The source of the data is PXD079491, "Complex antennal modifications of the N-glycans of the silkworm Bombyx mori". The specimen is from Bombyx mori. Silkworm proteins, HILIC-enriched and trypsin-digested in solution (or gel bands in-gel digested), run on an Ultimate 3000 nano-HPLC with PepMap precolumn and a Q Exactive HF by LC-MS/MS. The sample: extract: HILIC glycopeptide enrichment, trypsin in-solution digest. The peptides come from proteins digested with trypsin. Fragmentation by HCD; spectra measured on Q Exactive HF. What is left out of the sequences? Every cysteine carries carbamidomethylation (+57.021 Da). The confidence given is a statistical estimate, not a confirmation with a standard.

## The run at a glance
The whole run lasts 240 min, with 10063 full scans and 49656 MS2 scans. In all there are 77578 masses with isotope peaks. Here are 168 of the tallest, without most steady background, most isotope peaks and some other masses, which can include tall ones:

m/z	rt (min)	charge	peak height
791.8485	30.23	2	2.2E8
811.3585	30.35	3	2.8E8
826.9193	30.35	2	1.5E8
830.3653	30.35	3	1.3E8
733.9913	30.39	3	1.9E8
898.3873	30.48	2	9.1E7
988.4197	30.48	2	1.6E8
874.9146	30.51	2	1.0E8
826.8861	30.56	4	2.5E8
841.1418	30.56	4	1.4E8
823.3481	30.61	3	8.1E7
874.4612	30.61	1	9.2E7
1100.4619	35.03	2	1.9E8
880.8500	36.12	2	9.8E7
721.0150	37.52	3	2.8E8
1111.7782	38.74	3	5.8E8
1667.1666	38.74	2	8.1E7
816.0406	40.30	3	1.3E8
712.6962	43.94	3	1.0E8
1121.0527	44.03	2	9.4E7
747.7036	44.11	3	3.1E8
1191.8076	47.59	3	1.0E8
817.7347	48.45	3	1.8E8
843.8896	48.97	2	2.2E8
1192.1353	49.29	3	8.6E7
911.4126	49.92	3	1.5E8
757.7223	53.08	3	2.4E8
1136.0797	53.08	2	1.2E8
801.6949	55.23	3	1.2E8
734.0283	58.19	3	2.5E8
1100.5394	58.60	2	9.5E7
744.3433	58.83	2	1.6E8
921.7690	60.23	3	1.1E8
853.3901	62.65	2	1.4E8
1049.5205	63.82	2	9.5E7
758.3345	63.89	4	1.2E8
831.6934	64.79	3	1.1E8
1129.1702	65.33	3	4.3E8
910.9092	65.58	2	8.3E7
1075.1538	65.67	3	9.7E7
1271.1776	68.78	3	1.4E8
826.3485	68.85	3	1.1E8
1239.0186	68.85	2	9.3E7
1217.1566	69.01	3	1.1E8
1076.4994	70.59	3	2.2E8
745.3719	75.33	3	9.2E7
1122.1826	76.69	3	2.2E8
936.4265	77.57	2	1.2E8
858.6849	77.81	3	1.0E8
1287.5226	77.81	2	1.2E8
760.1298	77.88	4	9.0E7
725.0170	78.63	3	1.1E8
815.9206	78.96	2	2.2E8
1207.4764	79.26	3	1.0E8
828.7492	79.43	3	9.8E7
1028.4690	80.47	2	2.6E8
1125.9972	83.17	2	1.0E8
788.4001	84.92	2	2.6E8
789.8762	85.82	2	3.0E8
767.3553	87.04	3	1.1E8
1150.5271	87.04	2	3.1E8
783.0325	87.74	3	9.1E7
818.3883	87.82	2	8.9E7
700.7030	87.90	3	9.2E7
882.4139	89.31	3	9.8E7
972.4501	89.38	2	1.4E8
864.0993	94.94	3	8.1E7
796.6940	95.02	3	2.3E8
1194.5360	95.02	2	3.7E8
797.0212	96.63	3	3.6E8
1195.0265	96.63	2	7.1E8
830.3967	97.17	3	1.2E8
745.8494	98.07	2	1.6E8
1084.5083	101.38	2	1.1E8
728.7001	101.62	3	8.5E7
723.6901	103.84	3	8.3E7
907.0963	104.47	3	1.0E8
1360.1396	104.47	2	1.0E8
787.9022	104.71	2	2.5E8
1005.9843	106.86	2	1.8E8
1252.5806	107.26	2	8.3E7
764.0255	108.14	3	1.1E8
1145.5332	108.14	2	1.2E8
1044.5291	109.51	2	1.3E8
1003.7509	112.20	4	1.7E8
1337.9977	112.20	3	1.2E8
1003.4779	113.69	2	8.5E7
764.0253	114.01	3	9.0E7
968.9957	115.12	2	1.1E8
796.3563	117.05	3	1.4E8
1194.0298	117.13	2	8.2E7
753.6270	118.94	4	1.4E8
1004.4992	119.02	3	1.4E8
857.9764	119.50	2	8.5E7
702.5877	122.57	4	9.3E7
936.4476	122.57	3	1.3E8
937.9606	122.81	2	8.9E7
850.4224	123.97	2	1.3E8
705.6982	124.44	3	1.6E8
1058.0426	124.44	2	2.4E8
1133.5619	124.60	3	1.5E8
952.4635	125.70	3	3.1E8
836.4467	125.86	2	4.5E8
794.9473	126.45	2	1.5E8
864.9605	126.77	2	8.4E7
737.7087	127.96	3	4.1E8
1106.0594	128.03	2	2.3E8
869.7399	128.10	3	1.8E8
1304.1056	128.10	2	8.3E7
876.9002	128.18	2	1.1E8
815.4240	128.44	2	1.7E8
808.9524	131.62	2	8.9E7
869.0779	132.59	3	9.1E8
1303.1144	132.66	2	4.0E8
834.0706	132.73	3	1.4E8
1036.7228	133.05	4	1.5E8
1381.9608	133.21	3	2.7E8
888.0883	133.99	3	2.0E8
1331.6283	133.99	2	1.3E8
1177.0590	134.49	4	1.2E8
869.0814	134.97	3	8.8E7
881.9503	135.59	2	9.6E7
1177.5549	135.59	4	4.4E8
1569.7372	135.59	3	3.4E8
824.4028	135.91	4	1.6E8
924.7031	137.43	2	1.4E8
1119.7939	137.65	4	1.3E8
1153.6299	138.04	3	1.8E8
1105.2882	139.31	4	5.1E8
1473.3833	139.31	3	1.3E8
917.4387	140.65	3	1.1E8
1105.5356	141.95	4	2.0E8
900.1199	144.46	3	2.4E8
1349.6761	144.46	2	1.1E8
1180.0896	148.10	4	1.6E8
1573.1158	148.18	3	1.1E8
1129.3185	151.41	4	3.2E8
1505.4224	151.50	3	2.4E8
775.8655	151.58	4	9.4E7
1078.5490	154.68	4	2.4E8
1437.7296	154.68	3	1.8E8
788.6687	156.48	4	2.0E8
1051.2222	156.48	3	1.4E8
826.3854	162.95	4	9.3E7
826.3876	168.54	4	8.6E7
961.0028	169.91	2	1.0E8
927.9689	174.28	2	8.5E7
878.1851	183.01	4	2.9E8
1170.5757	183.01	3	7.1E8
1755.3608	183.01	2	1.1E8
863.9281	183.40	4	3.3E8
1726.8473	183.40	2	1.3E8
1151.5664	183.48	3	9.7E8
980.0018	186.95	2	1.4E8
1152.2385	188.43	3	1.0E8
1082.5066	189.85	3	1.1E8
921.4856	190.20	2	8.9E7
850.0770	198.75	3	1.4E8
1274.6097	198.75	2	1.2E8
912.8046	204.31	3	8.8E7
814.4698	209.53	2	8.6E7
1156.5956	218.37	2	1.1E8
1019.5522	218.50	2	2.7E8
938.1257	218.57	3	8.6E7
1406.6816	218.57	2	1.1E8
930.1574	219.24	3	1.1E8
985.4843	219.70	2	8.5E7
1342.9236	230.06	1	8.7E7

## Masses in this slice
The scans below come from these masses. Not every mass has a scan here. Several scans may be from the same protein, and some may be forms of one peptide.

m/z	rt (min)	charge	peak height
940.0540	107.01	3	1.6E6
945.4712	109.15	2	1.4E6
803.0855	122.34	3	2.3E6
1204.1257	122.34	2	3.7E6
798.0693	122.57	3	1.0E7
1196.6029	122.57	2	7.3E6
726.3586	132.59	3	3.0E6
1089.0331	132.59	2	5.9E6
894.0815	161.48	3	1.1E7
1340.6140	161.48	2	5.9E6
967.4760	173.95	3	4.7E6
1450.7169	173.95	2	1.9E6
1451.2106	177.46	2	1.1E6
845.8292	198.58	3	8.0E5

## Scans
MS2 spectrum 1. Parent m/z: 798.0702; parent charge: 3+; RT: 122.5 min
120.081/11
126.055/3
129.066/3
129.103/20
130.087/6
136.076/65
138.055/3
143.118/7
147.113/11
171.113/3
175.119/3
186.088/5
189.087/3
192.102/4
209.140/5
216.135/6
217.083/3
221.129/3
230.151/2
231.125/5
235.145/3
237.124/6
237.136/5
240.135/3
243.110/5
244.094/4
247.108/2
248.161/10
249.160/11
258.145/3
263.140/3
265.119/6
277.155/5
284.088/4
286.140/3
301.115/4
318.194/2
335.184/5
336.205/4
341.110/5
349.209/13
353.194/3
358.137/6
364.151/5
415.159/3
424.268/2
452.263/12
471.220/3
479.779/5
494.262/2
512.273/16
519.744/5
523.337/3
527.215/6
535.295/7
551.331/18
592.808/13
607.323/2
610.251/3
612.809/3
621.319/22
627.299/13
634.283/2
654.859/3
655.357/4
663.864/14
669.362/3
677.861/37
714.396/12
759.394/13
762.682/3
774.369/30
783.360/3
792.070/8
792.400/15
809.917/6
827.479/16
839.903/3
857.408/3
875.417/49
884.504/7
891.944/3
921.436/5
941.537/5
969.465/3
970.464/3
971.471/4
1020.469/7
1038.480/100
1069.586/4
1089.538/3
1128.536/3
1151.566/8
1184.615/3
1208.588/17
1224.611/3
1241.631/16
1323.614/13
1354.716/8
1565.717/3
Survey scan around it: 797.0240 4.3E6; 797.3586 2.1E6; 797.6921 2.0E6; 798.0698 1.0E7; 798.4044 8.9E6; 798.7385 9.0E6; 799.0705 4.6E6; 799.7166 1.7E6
Peaks accounted for: 1038.480 is y8+ | 136.076 is imm Y | 875.417 is y7+ | 677.861 is b13++ | 774.369 is y6+ | 621.319 is b12++ | 129.103 is y1-H2O+ | 551.331 is b5+ | 1208.588 is y10+ | 827.479 is b7+ | 1241.631 is b12+ | 512.273 is y4+ | 792.400 is prec-H2O+++ isotope | 759.394 is b14++ | 592.808 is b11++ | 349.209 is y3+ | 1323.614 is y11+ | 627.299 is y5+ | 714.396 is b6+ | 452.263 is b4+ | 120.081 is imm F | 147.113 is y1+ | 249.160 is internal YL-CO | 248.161 is y2+ | 1354.716 is b13+ | 792.070 is prec-H2O+++ | 1151.566 is y9+ | 143.118 is internal LG-CO | 535.295 is b10++ | 884.504 is b8+ | 1020.469 is y8-H2O+ | 265.119 is internal YT | 527.215 is internal YTFD | 216.135 is b2+ | 130.087 is y1-NH3+ | 358.137 is internal GGQD | 237.124 is internal YT-CO | 809.917 is b15++ | 335.184 is b3-H2O+ | 921.436 is y16++ | 186.088 is internal GQ | 237.136 is internal HV | 519.744 is y8++ | 277.155 is internal YL | 209.140 is internal HV-CO | 243.110 is internal GGQ | 364.151 is internal TFD | 1069.586 is b10+ | 244.094 is internal QD | 336.205 is internal HVV | 301.115 is internal GQD | 171.113 is internal LG | 263.140 is internal VY | 783.360 is y14++ | 1184.615 is b11+ | 286.140 is internal DGI | 235.145 is internal VY-CO | 857.408 is y7-H2O+ | 1565.717 is y14+ | 612.809 is b12-NH3++ | 839.903 is y15++ | 353.194 is b3+ | 523.337 is a5+ | 1224.611 is b12-NH3+ | 247.108 is internal YT-H2O | 230.151 is y2-H2O+ | 424.268 is a4+ | 494.262 is y4-H2O+
ID: SKHVVYLGGQDGIYTFDYTTK
Est. probability: 99%
Protein: Ommochrome-binding protein-like (A0A8R2QZG2)

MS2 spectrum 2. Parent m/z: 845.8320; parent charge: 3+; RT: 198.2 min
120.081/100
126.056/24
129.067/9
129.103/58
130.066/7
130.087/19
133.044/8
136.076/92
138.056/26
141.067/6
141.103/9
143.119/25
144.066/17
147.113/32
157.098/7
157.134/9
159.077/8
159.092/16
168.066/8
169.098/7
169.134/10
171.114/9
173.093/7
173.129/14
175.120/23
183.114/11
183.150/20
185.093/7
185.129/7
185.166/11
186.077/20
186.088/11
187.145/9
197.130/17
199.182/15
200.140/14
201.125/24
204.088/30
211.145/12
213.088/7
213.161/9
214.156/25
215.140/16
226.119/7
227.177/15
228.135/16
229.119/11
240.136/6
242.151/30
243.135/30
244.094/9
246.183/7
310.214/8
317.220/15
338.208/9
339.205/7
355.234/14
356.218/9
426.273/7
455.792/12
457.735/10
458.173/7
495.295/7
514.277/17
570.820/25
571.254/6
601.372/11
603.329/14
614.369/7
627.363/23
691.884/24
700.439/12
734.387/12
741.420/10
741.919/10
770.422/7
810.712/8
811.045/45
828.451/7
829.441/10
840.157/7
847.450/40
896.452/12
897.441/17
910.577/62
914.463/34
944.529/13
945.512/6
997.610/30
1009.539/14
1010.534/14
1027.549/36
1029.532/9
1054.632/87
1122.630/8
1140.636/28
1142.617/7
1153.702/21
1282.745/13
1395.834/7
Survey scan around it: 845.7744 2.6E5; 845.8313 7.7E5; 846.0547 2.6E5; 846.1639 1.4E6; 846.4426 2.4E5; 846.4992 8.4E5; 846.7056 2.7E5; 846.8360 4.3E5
Peaks accounted for: nothing assigned
ID: none found

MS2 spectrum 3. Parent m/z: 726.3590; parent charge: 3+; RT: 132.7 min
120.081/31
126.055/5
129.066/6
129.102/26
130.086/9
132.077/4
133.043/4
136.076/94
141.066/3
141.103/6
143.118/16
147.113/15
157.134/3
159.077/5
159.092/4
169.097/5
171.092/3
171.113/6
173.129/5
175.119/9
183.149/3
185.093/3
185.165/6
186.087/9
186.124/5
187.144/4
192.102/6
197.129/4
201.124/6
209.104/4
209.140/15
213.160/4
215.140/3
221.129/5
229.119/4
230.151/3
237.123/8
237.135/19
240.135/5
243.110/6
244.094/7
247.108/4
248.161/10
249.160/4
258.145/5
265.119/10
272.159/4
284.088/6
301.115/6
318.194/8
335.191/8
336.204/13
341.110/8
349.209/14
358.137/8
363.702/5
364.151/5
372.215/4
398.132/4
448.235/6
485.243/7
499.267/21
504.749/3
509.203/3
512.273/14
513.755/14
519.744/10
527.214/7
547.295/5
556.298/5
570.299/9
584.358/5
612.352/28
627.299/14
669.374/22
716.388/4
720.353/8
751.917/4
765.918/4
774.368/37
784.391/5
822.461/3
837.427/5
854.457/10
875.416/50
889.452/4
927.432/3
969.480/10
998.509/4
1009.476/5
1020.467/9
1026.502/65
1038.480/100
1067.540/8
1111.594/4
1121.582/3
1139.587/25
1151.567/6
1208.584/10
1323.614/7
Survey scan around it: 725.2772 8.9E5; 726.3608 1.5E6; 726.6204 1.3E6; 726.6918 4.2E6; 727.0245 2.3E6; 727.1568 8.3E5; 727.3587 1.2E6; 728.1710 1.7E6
Relative to scan 1, this peptide measures about 215.13 Da lighter. Recurring here: that scan's y5+, y6+, y7+, y8+, y8++, y9+, y10+ and y11+. Shifted by that mass: scan 1's b4+ to 237.135 (b2+ here), b5+ to 336.204 (b3+ here), b6+ to 499.267 (b4+ here), b7+ to 612.352 (b5+ here), b8+ to 669.374 (b6+ here).
Peaks accounted for: 1038.480 is y8+ | 136.076 is imm Y | 1026.502 is b10+ | 875.416 is y7+ | 774.368 is y6+ | 120.081 is imm F | 612.352 is b5+ | 129.102 is y1-H2O+ | 1139.587 is b11+ | 669.374 is b6+ | 499.267 is b4+ | 237.135 is b2+ | 143.118 is internal LG-CO | 209.140 is a2+ | 147.113 is y1+ | 627.299 is y5+ | 349.209 is y3+ | 512.273 is y4+ | 513.755 is b10++ | 336.204 is b3+ | 265.119 is internal YT | 248.161 is y2+ | 1208.584 is y10+ | 519.744 is y8++ | 854.457 is b8+ | 969.480 is b9+ | 570.299 is b11++ | 1020.467 is y8-H2O+ | 186.087 is internal GQ | 130.086 is y1-NH3+ | 335.191 is b6++ | 318.194 is b3-H2O+ | 237.123 is internal YT-CO | 358.137 is internal GGQD | 720.353 is prec-H2O+++ | 527.214 is internal YTFD | 485.243 is b9++ | 1323.614 is y11+ | 244.094 is internal QD | 171.113 is internal LG | 1151.567 is y9+ | 243.110 is internal GGQ | 301.115 is internal GQD | 1009.476 is b10-NH3+ | 364.151 is internal TFD | 363.702 is b7++ | 584.358 is a5+ | 837.427 is b8-NH3+ | 1111.594 is a11+ | 998.509 is a10+ | 247.108 is internal YT-H2O | 504.749 is b10-H2O++ | 1121.582 is b11-H2O+ | 230.151 is y2-H2O+
ID: HVVYLGGQDGIYTFDYTTK
Est. probability: 99%
Protein: Ommochrome-binding protein-like (A0A8R2QZG2)

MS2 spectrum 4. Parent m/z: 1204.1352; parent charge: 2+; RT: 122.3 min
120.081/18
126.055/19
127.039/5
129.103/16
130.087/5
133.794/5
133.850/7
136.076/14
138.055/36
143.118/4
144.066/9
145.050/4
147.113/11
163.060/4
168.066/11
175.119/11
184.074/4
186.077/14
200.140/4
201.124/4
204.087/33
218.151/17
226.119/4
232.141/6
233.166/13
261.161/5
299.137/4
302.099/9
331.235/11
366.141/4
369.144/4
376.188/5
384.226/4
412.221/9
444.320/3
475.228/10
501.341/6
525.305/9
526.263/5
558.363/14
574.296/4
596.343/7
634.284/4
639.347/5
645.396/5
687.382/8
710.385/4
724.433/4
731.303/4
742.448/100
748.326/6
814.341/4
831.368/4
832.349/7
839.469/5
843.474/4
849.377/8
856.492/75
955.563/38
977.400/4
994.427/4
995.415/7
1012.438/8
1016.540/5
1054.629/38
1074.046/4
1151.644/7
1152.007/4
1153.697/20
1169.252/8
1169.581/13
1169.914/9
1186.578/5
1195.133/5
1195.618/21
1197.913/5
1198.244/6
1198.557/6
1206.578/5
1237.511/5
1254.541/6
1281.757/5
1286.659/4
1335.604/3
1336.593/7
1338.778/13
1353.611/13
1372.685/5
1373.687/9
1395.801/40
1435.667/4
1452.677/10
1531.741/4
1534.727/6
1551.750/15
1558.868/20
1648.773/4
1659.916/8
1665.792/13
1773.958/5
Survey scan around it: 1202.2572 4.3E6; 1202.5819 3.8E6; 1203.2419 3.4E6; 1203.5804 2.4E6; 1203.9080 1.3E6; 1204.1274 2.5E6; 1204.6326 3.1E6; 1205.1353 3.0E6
Peaks accounted for: 742.448 is y8+ | 856.492 is y9+ | 1395.801 is y15+ | 1054.629 is y11+ | 955.563 is y10+ | 1153.697 is y12+ | 1558.868 is y16+ | 120.081 is imm F | 218.151 is y2+ | 129.103 is y1-H2O+ | 1551.750 is b15+ | 136.076 is imm Y | 558.363 is y6+ | 233.166 is a2+ | 1665.792 is b16+ | 1338.778 is y14+ | 1353.611 is b13+ | 147.113 is y1+ | 331.235 is y3+ | 1452.677 is b14+ | 412.221 is internal PSGGL | 525.305 is internal PSGGLI | 1659.916 is y17+ | 1012.438 is b9+ | 849.377 is b8+ | 995.415 is b9-NH3+ | 832.349 is b8-NH3+ | 1336.593 is b13-NH3+ | 1254.541 is b12+ | 501.341 is y5+ | 1534.727 is b15-NH3+ | 748.326 is b7+ | 645.396 is y7+ | 839.469 is y9-NH3+ | 1281.757 is y13+ | 130.087 is y1-NH3+ | 261.161 is b2+ | 1773.958 is y18+ | 376.188 is b3+ | 1237.511 is b12-NH3+ | 994.427 is b9-H2O+ | 1435.667 is b14-NH3+ | 634.284 is b6+ | 384.226 is internal GQVV | 731.303 is b7-NH3+ | 299.137 is internal NPS | 831.368 is b8-H2O+ | 1074.046 is y22++ | 1648.773 is b16-NH3+ | 201.124 is y2-NH3+ | 724.433 is y8-H2O+ | 200.140 is y2-H2O+ | 444.320 is y4+ | 1335.604 is b13-H2O+
ID: FIDSGNNTYGGQVVVNPSGGLIAK
Est. probability: 99%
Protein: Sterol carrier protein 2 (SCPx, Q2QAJ8)

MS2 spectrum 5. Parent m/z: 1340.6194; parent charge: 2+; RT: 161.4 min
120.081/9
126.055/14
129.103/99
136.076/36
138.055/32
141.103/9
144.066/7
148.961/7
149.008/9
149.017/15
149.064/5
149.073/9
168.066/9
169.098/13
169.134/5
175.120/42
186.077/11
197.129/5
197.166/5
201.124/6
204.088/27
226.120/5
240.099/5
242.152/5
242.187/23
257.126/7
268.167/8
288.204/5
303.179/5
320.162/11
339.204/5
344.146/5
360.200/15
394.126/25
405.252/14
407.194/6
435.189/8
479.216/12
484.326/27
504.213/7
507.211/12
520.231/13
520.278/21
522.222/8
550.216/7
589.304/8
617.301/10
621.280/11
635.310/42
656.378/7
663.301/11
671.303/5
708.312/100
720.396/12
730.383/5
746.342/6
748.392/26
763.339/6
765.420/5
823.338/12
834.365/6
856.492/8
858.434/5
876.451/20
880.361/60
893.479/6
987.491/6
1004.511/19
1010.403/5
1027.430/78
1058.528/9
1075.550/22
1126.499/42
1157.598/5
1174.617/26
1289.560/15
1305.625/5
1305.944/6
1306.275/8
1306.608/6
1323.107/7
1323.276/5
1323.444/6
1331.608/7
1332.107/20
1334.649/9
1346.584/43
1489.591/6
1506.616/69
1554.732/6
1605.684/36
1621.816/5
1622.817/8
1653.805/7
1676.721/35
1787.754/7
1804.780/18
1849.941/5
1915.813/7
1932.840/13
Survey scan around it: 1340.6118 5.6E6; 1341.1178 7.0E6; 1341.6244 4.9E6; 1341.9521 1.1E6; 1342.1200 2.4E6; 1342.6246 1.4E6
Peaks accounted for: 708.312 is y6+ | 1027.430 is y9+ | 1506.616 is y13+ | 880.361 is y8+ | 1346.584 is y12+ | 1126.499 is y10+ | 175.120 is y1+ | 635.310 is b5+ | 1605.684 is y14+ | 136.076 is imm Y | 1676.721 is y15+ | 1174.617 is b10+ | 748.392 is b6+ | 394.126 is internal YDD | 242.187 is b2+ | 1075.550 is b9+ | 520.278 is b4+ | 876.451 is b7+ | 1332.107 is prec-NH3++ | 1004.511 is b8+ | 1804.780 is y16+ | 360.200 is y3+ | 1289.560 is y11+ | 405.252 is b3+ | 520.231 is y4+ | 1932.840 is y17+ | 823.338 is y7+ | 507.211 is internal YDDI | 720.396 is a6+ | 320.162 is internal GYV | 621.280 is y5+ | 617.301 is b5-H2O+ | 1058.528 is b9-NH3+ | 120.081 is imm F | 1334.649 is b11+ | 522.222 is internal KYDD | 1331.608 is prec-H2O++ | 257.126 is internal QQ | 1653.805 is b14+ | 1787.754 is y16-NH3+ | 1915.813 is y17-NH3+ | 407.194 is internal KYD | 987.491 is b8-NH3+ | 1489.591 is y13-NH3+ | 1554.732 is b13+ | 242.152 is internal IQ | 344.146 is internal DDI | 858.434 is b7-H2O+ | 1010.403 is y9-NH3+ | 1157.598 is b10-NH3+ | 303.179 is y2+ | 730.383 is b6-H2O+
ID: IKYDDIQQAVCGYVFGDSTCGQR
Est. probability: 98%
Protein: Sterol carrier protein 2 (SCPx, Q2QAJ8)

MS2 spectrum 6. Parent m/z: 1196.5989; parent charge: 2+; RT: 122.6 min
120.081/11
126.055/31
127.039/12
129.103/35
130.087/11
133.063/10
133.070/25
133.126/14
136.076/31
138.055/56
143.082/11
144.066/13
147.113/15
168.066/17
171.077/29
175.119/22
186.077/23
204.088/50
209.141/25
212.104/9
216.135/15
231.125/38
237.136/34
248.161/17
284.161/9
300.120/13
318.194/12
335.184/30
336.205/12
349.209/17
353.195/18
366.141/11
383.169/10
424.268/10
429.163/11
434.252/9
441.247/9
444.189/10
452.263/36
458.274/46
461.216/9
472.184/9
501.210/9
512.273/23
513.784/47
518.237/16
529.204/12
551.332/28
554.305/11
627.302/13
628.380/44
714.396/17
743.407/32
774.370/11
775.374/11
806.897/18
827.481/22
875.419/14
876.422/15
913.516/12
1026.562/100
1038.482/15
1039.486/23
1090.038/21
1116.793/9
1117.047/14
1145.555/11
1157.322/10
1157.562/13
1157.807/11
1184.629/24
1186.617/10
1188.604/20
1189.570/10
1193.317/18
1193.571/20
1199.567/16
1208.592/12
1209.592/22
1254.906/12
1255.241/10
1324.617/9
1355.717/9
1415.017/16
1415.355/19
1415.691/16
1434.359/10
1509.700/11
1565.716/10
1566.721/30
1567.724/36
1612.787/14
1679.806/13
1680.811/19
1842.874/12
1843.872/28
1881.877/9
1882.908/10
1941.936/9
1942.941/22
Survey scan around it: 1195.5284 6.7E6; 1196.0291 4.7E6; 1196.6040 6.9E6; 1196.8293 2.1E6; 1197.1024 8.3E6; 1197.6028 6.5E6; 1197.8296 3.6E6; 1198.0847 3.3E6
Same neutral mass as scan 1, in a different charge state and at about the same time. The peaks in common include that scan's y3+, y4+, y5+, y6+, y7+, y8+, y10+ and y14+.
Peaks accounted for: 452.263 is b4+ | 129.103 is y1-H2O+ | 136.076 is imm Y | 335.184 is b3-H2O+ | 551.332 is b5+ | 512.273 is y4+ | 827.481 is b7+ | 353.195 is b3+ | 248.161 is y2+ | 349.209 is y3+ | 714.396 is b6+ | 147.113 is y1+ | 876.422 is y7+ isotope | 1038.482 is y8+ | 216.135 is b2+ | 875.419 is y7+ | 627.302 is y5+ | 336.205 is internal HVV | 1208.592 is y10+ | 130.087 is y1-NH3+ | 120.081 is imm F | 775.374 is y6+ isotope | 774.370 is y6+ | 1565.716 is y14+ | 424.268 is a4+ | 434.252 is b4-H2O+
ID: SKHVVYLGGQDGIYTFDYTTK
Est. probability: 99%
Protein: Ommochrome-binding protein-like (A0A8R2QZG2)

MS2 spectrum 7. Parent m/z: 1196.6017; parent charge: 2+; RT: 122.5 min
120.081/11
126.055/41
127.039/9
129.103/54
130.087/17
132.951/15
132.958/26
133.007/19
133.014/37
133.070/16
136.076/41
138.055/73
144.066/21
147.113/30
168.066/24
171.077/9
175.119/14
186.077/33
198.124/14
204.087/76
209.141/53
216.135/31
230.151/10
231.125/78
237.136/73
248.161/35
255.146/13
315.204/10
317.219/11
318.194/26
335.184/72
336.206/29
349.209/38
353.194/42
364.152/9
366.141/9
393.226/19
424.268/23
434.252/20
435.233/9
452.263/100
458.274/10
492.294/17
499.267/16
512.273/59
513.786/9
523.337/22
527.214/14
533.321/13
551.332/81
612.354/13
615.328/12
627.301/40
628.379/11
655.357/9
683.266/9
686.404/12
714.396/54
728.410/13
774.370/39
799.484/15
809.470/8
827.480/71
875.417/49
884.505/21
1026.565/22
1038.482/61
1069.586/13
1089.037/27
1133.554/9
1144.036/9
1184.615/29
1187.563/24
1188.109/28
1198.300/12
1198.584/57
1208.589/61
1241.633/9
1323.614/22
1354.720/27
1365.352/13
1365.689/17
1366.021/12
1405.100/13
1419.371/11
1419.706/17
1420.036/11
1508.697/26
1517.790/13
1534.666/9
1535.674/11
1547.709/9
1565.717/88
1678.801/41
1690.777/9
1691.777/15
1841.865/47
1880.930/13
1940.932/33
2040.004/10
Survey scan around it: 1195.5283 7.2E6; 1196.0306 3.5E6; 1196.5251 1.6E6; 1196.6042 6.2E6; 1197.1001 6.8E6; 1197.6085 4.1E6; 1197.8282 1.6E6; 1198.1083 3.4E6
The same neutral mass as scan 1, at another charge and at about the same time. The peaks in common include that scan's y4+, y5+, y6+, y7+, y8+, y10+, y11+ and y14+.
Peaks accounted for: 452.263 is b4+ | 1565.717 is y14+ | 551.332 is b5+ | 237.136 is internal HV | 335.184 is b3-H2O+ | 827.480 is b7+ | 1038.482 is y8+ | 1208.589 is y10+ | 512.273 is y4+ | 714.396 is b6+ | 129.103 is y1-H2O+ | 209.141 is internal HV-CO | 875.417 is y7+ | 1841.865 is y16+ | 353.194 is b3+ | 136.076 is imm Y | 1678.801 is y15+ | 627.301 is y5+ | 774.370 is y6+ | 349.209 is y3+ | 248.161 is y2+ | 1940.932 is y17+ | 216.135 is b2+ | 147.113 is y1+ | 336.206 is internal HVV | 1184.615 is b11+ | 1354.720 is b13+ | 1089.037 is y19++ | 1508.697 is y13+ | 424.268 is a4+ | 1323.614 is y11+ | 523.337 is a5+ | 884.505 is b8+ | 434.252 is b4-H2O+ | 130.087 is y1-NH3+ | 499.267 is internal HVVY | 799.484 is a7+ | 527.214 is internal YTFD | 198.124 is b2-H2O+ | 1880.930 is b17+ | 533.321 is b5-H2O+ | 1517.790 is b14+ | 1069.586 is b10+ | 686.404 is a6+ | 120.081 is imm F | 230.151 is y2-H2O+ | 2040.004 is y18+ | 364.152 is internal TFD | 435.233 is b4-NH3+ | 1241.633 is b12+ | 1133.554 is y9-H2O+ | 1547.709 is y14-H2O+ | 809.470 is b7-H2O+
ID: SKHVVYLGGQDGIYTFDYTTK
Est. probability: 99%
Protein: Ommochrome-binding protein-like (A0A8R2QZG2)

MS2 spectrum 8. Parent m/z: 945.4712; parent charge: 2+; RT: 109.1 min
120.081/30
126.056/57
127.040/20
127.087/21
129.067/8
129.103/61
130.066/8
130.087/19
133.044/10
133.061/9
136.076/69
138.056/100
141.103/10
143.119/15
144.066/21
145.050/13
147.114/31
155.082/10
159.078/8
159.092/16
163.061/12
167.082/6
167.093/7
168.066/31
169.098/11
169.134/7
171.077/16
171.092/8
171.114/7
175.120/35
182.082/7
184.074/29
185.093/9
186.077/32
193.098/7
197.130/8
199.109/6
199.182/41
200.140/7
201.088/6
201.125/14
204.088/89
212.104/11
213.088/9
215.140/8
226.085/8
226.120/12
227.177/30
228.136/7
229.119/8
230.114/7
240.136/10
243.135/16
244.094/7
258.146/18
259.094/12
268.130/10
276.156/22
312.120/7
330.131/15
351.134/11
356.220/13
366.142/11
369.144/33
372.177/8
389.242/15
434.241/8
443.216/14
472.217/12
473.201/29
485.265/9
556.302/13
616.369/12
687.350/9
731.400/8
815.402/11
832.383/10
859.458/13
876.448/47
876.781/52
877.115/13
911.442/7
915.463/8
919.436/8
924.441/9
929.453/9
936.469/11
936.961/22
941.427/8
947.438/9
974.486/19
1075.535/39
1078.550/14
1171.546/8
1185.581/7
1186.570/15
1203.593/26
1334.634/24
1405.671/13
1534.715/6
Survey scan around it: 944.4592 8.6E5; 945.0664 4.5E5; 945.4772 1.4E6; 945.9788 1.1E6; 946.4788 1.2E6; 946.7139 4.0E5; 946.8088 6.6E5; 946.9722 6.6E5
Peaks accounted for: 129.103 is y1-H2O+ | 199.182 is a2+ | 1075.535 is y9+ | 147.114 is y1+ | 227.177 is b2+ | 473.201 is internal QTDQ | 1203.593 is y10+ | 1334.634 is y11+ | 276.156 is y2+ | 936.961 is prec-NH3++ | 130.087 is y1-NH3+ | 974.486 is y8+ | 258.146 is y2-H2O+ | 330.131 is internal EEA | 1186.570 is y10-NH3+ | 389.242 is y3+ | 443.216 is internal LEEA | 859.458 is y7+ | 1405.671 is y12+ | 556.302 is b5+ | 356.220 is b3+ | 616.369 is y5+ | 936.469 is prec-H2O++ | 815.402 is b7+ | 832.383 is y14++ | 485.265 is b4+ | 372.177 is internal LEE | 731.400 is y6+ | 312.120 is internal EEA-H2O | 1185.581 is y10-H2O+ | 1534.715 is y13+
ID: ILEEAMQTDQDNLIEK
Est. probability: 99%
Protein: Sterol carrier protein 2 (SCPx, Q2QAJ8)

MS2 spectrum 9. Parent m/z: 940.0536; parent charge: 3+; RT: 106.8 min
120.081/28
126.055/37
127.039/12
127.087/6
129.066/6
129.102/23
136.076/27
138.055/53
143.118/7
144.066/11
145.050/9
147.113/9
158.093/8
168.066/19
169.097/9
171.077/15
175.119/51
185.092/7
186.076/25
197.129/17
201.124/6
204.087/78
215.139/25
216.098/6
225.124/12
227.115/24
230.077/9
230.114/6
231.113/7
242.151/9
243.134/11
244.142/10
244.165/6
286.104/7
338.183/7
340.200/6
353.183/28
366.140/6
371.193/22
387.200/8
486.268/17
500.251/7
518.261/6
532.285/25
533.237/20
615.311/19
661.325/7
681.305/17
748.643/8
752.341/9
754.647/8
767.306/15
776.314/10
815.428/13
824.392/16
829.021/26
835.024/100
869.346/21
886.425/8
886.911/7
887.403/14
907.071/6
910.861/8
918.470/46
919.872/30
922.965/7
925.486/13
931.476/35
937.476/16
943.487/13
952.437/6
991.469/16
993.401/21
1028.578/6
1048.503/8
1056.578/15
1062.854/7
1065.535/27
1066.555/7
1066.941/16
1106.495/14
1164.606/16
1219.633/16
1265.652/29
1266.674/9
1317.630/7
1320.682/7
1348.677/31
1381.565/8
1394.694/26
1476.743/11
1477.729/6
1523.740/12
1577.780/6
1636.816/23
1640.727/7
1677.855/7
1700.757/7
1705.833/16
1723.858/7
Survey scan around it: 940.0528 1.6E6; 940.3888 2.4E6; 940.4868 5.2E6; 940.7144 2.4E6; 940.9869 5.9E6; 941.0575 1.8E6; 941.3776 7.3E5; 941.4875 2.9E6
Peaks accounted for: nothing assigned
ID: unassigned
A peptide near this m/z would explain some peaks: SRLEETVQLYEQTQR (2+, m/z 940.48): 175.119 is y1+ | 244.142 is b2+ | 486.268 is b4+ | 532.285 is y4+ | 615.311 is b5+ | 661.325 is y5+ | 815.428 is b7+ | 824.392 is y6+ | 937.476 is y7+ | 943.487 is b8+ | 1065.535 is y8+ | 1164.606 is y9+ | 1219.633 is b10+ | 1265.652 is y10+ | 1348.677 is b11+ | 1394.694 is y11+ | 1523.740 is y12+ | 1577.780 is b13+ | 1636.816 is y13+ | 1705.833 is b14+

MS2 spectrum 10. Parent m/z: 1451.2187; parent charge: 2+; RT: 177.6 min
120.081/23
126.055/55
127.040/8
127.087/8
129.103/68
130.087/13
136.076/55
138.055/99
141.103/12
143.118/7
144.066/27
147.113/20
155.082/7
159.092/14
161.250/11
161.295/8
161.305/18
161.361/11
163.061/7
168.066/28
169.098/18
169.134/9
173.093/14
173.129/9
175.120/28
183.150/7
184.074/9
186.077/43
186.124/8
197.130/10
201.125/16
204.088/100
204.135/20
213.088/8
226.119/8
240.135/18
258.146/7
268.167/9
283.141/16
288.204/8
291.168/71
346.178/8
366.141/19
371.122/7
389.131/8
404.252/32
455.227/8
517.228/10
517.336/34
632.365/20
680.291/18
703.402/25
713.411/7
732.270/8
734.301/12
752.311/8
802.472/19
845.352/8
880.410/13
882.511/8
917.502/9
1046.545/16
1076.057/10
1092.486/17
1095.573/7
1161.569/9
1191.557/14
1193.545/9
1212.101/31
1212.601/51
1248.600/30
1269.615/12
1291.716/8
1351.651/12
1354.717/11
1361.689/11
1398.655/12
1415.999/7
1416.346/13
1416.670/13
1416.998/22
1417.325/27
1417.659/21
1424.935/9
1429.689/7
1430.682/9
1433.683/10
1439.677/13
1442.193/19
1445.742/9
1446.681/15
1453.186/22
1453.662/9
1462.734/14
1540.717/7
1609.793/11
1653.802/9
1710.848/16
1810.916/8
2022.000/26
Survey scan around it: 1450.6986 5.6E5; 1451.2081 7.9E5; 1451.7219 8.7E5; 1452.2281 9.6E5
Peaks accounted for: 291.168 is y3+ | 129.103 is y1-H2O+ | 136.076 is imm Y | 1212.601 is y23++ isotope | 517.336 is y5+ | 404.252 is y4+ | 1212.101 is y23++ | 1248.600 is y12+ | 2022.000 is y19+ | 703.402 is y7+ | 120.081 is imm F | 632.365 is y6+ | 204.135 is y2+ | 147.113 is y1+ | 1442.193 is prec-H2O++ | 802.472 is y8+ | 240.135 is internal ISG-H2O | 1092.486 is b10+ | 1046.545 is y10+ | 201.125 is b2+ | 1710.848 is y16+ | 1191.557 is b11+ | 1462.734 is y14+ | 880.410 is b8+ | 130.087 is y1-NH3+ | 1439.677 is b13+ | 1269.615 is y24++ | 734.301 is b7-H2O+ | 1609.793 is y15+ | 1361.689 is y13+ | 1653.802 is b15+ | 1161.569 is y11+ | 917.502 is y9+ | 173.129 is a2+ | 752.311 is b7+ | 389.131 is internal N[Deamidated]GSE | 186.124 is y2-H2O+ | 346.178 is b3-H2O+ | 258.146 is internal ISG | 1540.717 is b14+
ID: VTYN[Deamidated]GSEKPDVTFTISDEDVADLISGK
Est. probability: 98%
Protein: Sterol carrier protein 2 (SCPx, Q2QAJ8)

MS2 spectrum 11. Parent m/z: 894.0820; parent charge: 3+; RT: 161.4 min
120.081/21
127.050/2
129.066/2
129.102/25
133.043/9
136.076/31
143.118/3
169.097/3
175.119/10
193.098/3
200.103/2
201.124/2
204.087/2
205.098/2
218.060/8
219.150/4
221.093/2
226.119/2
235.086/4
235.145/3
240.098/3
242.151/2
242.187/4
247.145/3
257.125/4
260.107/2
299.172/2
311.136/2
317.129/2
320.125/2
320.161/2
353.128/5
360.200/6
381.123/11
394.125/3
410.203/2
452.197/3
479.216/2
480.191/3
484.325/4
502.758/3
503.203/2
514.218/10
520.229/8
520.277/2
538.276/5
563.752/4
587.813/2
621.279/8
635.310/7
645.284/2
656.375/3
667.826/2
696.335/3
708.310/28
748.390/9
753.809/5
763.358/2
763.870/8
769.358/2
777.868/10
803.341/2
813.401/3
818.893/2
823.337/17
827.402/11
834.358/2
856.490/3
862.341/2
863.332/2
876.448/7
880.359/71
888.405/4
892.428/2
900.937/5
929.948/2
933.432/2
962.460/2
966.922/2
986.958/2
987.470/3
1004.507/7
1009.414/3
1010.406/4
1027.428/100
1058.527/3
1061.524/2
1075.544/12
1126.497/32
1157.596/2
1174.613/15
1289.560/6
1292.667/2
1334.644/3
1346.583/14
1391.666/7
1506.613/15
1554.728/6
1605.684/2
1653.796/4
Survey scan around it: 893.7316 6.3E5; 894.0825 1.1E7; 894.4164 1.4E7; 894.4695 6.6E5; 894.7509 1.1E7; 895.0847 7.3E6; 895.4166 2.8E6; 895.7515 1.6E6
Same neutral mass as scan 5, in a different charge state and at about the same time. Shared peaks include that scan's y7+, y8+, y9+, y10+, y11+, y12+, y13+ and y14+.
Peaks accounted for: 1027.428 is y9+ | 880.359 is y8+ | 1126.497 is y10+ | 136.076 is imm Y | 708.310 is y6+ | 120.081 is imm F | 823.337 is y7+ | 1506.613 is y13+ | 1174.613 is b10+ | 1346.583 is y12+ | 1075.544 is b9+ | 827.402 is b14++ | 381.123 is internal CGY | 514.218 is y9++ | 175.119 is y1+ | 777.868 is b13++ | 133.043 is imm C(cam) | 748.390 is b6+ | 218.060 is internal CG | 621.279 is y5+ | 520.229 is y4+ | 876.448 is b7+ | 635.310 is b5+ | 1004.507 is b8+ | 1391.666 is b12+ | 1554.728 is b13+ | 1289.560 is y11+ | 360.200 is y3+ | 538.276 is b9++ | 753.809 is y13++ | 900.937 is b15++ | 1653.796 is b14+ | 242.187 is b2+ | 257.125 is internal QQ | 1010.406 is y9-NH3+ | 219.150 is internal VF-CO | 563.752 is y10++ | 888.405 is prec-NH3+++ | 480.191 is internal VCGY | 193.098 is internal GY-CO | 502.758 is b8++ | 696.335 is b12++ | 1334.644 is b11+ | 1009.414 is y9-H2O+ | 394.125 is internal YDD | 1058.527 is b9-NH3+ | 247.145 is internal VF | 260.107 is internal VC | 1605.684 is y14+ | 863.332 is y8-NH3+ | 200.103 is internal QA | 320.161 is internal GYV | 862.341 is y8-H2O+ | 769.358 is b13-NH3++ | 299.172 is internal QAV | 221.093 is internal GY | 520.277 is b4+ | 986.958 is b17++ | 320.125 is internal FGD | 503.203 is y4-NH3+ | 667.826 is b11++ | 1157.596 is b10-NH3+ | 803.341 is y14++ | 587.813 is b10++ | 242.151 is internal IQ | 818.893 is b14-NH3++ | 317.129 is internal VCG | 645.284 is y11++ | 966.922 is y17++ | 205.098 is internal FG | 892.428 is b15-NH3++
ID: IKYDDIQQAVCGYVFGDSTCGQR
Est. probability: 98%
Protein: Sterol carrier protein 2 (SCPx, Q2QAJ8)

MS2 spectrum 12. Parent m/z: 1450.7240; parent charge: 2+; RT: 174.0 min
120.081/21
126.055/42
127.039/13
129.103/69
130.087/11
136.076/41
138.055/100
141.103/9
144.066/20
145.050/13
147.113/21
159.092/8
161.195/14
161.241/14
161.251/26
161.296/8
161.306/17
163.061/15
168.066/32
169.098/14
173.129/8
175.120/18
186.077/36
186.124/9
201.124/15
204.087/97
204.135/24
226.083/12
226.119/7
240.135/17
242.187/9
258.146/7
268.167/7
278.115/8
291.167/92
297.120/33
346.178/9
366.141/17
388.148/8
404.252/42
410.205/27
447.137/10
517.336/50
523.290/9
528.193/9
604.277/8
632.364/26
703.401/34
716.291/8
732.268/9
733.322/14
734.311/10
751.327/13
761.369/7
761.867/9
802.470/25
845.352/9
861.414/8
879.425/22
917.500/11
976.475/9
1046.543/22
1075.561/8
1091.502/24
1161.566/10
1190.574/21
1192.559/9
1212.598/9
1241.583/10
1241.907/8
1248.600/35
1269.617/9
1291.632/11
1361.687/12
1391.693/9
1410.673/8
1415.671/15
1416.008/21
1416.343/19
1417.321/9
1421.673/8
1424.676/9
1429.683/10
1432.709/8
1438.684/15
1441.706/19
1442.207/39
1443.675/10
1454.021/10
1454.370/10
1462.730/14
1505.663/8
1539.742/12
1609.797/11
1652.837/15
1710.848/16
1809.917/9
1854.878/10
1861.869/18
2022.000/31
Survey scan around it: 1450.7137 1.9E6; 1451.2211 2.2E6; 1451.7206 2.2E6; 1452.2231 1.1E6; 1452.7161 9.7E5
Against scan 10, the neutral mass is about 0.99 Da lighter. Recurring here: scan 10's y10+, y11+, y12+, y13+, y14+, y15+, y16+ and y19+. Shifted by that mass: scan 10's b7+ to 751.327, b8+ to 879.425, b10+ to 1091.502, b11+ to 1190.574, b13+ to 1438.684.
Peaks accounted for: 291.167 is y3+ | 129.103 is y1-H2O+ | 517.336 is y5+ | 404.252 is y4+ | 136.076 is imm Y | 1442.207 is prec-NH3++ | 1248.600 is y12+ | 703.401 is y7+ | 2022.000 is y19+ | 632.364 is y6+ | 802.470 is y8+ | 204.135 is y2+ | 1091.502 is b10+ | 1046.543 is y10+ | 879.425 is b8+ | 1190.574 is b11+ | 120.081 is imm F | 147.113 is y1+ | 1441.706 is prec-H2O++ | 240.135 is internal EK-H2O | 1710.848 is y16+ | 201.124 is b2+ | 1438.684 is b13+ | 1652.837 is b15+ | 733.322 is b7-H2O+ | 1462.730 is y14+ | 751.327 is b7+ | 1539.742 is b14+ | 1361.687 is y13+ | 1609.797 is y15+ | 917.500 is y9+ | 1291.632 is b12+ | 130.087 is y1-NH3+ | 1854.878 is b17+ | 1161.566 is y11+ | 447.137 is internal SDED | 976.475 is b9+ | 346.178 is b3-H2O+ | 761.867 is b14-NH3++ | 186.124 is y2-H2O+ | 1809.917 is y17+ | 278.115 is internal YN | 1421.673 is b13-NH3+ | 1075.561 is y20++ | 388.148 is internal NGSE | 173.129 is a2+ | 861.414 is b8-H2O+ | 604.277 is b6-H2O+ | 258.146 is internal EK | 761.369 is b14-H2O++
ID: VTYNGSEKPDVTFTISDEDVADLISGK
Est. probability: 99%
Protein: Sterol carrier protein 2 (SCPx, Q2QAJ8)

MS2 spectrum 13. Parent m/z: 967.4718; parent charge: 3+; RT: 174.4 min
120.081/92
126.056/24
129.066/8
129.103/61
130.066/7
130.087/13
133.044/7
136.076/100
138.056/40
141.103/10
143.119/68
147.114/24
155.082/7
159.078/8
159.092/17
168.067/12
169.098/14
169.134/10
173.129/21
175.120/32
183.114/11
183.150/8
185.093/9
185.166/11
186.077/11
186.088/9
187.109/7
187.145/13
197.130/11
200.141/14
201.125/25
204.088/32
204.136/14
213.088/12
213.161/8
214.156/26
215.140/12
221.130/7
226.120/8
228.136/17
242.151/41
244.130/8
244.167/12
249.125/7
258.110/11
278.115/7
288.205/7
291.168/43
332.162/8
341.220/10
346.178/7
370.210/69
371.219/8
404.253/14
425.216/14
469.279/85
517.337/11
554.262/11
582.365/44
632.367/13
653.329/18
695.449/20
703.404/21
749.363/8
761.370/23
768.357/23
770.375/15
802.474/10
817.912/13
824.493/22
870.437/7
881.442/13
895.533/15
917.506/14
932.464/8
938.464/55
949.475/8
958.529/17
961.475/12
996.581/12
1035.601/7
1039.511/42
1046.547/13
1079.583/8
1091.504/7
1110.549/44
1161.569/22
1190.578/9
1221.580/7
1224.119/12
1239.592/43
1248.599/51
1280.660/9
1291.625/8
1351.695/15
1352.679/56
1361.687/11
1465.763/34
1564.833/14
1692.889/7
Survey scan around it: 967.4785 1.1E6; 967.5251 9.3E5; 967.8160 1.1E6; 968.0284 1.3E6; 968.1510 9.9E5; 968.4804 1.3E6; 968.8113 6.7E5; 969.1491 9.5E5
Same neutral mass as scan 12, at another charge and at about the same time. Recurring here: that scan's y6+, y7+, y8+, y9+, y10+, y11+, y12+ and y13+.
Peaks accounted for: 136.076 is imm Y | 120.081 is imm F | 129.103 is y1-H2O+ | 1248.599 is y12+ | 291.168 is y3+ | 201.125 is b2+ | 147.114 is y1+ | 761.370 is b14-H2O++ | 1161.569 is y11+ | 703.404 is y7+ | 173.129 is a2+ | 770.375 is b14++ | 917.506 is y9+ | 204.136 is y2+ | 404.253 is y4+ | 130.087 is y1-NH3+ | 817.912 is b15-H2O++ | 1046.547 is y10+ | 632.367 is y6+ | 961.475 is prec-H2O+++ | 1361.687 is y13+ | 183.114 is b2-H2O+ | 517.337 is y5+ | 802.474 is y8+ | 1190.578 is b11+ | 1291.625 is b12+ | 346.178 is b3-H2O+ | 187.109 is y2-NH3+ | 1091.504 is b10+ | 870.437 is b16++
ID: VTYNGSEKPDVTFTISDEDVADLISGK
Est. probability: 99%
Protein: Sterol carrier protein 2 (SCPx, Q2QAJ8)

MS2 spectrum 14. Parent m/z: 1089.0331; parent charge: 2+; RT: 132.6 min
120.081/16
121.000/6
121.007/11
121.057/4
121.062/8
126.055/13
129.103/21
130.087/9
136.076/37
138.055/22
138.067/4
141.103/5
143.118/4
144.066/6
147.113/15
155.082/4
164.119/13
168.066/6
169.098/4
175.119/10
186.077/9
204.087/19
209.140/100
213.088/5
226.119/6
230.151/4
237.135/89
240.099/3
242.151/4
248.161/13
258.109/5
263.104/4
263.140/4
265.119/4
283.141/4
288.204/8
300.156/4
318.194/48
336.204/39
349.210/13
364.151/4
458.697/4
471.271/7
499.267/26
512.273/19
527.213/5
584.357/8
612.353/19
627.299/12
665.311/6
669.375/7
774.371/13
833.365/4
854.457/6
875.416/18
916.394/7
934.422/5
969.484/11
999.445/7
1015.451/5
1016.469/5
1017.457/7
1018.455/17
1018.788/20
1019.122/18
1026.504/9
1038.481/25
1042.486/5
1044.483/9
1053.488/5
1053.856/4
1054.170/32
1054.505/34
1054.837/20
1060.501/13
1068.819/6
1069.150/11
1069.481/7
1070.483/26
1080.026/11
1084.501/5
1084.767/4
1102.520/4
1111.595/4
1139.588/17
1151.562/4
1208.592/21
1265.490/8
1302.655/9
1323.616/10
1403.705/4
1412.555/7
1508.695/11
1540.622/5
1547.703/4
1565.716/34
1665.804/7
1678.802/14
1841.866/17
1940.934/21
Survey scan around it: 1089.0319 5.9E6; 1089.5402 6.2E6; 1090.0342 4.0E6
The same neutral mass as scan 3, at another charge and at about the same time. The peaks in common include scan 3's y4+, y5+, y6+, y7+, y8+, y9+, y10+ and y11+.
Peaks accounted for: 209.140 is a2+ | 237.135 is b2+ | 318.194 is b3-H2O+ | 336.204 is b3+ | 136.076 is imm Y | 1565.716 is y14+ | 499.267 is b4+ | 1038.481 is y8+ | 1940.934 is y17+ | 129.103 is y1-H2O+ | 1208.592 is y10+ | 612.353 is b5+ | 512.273 is y4+ | 875.416 is y7+ | 1841.866 is y16+ | 1139.588 is b11+ | 120.081 is imm F | 147.113 is y1+ | 1678.802 is y15+ | 248.161 is y2+ | 349.210 is y3+ | 774.371 is y6+ | 627.299 is y5+ | 1508.695 is y13+ | 969.484 is b9+ | 1080.026 is prec-H2O++ | 1323.616 is y11+ | 130.087 is y1-NH3+ | 1026.504 is b10+ | 1302.655 is b12+ | 584.357 is a5+ | 471.271 is a4+ | 1665.804 is b15+ | 669.375 is b6+ | 854.457 is b8+ | 527.213 is internal YTFD | 265.119 is internal YT | 1403.705 is b13+ | 230.151 is y2-H2O+ | 1111.595 is a11+ | 1151.562 is y9+ | 1547.703 is y14-H2O+ | 364.151 is internal TFD | 263.104 is internal FD | 263.140 is internal VY
ID: HVVYLGGQDGIYTFDYTTK
Est. probability: 99%
Protein: Ommochrome-binding protein-like (A0A8R2QZG2)

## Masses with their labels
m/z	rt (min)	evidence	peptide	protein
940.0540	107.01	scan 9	unknown	-
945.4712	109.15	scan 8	ILEEAMQTDQDNLIEK	SCPx
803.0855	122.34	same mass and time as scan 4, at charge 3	FIDSGNNTYGGQVVVNPSGGLIAK	SCPx
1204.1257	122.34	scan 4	FIDSGNNTYGGQVVVNPSGGLIAK	SCPx
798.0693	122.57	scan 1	SKHVVYLGGQDGIYTFDYTTK	Ommochrome-binding protein-like (A0A8R2QZG2)
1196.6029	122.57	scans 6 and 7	SKHVVYLGGQDGIYTFDYTTK	Ommochrome-binding protein-like (A0A8R2QZG2)
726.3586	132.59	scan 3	HVVYLGGQDGIYTFDYTTK	Ommochrome-binding protein-like (A0A8R2QZG2)
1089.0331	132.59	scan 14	HVVYLGGQDGIYTFDYTTK	Ommochrome-binding protein-like (A0A8R2QZG2)
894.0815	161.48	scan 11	IKYDDIQQAVCGYVFGDSTCGQR	SCPx
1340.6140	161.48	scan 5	IKYDDIQQAVCGYVFGDSTCGQR	SCPx
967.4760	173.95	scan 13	VTYNGSEKPDVTFTISDEDVADLISGK	SCPx
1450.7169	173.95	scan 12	VTYNGSEKPDVTFTISDEDVADLISGK	SCPx
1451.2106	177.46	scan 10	VTYN[Deamidated]GSEKPDVTFTISDEDVADLISGK	SCPx
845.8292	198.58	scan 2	unknown	-

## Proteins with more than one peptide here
- Scans 1, 3, 6, 7 and 14: 2 peptides of Ommochrome-binding protein-like (A0A8R2QZG2). These scans cover residues 105-125 of its 283 residues.
- Scans 4, 5, 8, 10, 11, 12 and 13: 4 peptides of Sterol carrier protein 2 (SCPx, Q2QAJ8). These scans cover residues 41-63, 319-342, 422-437 and 468-494 of its 536 residues.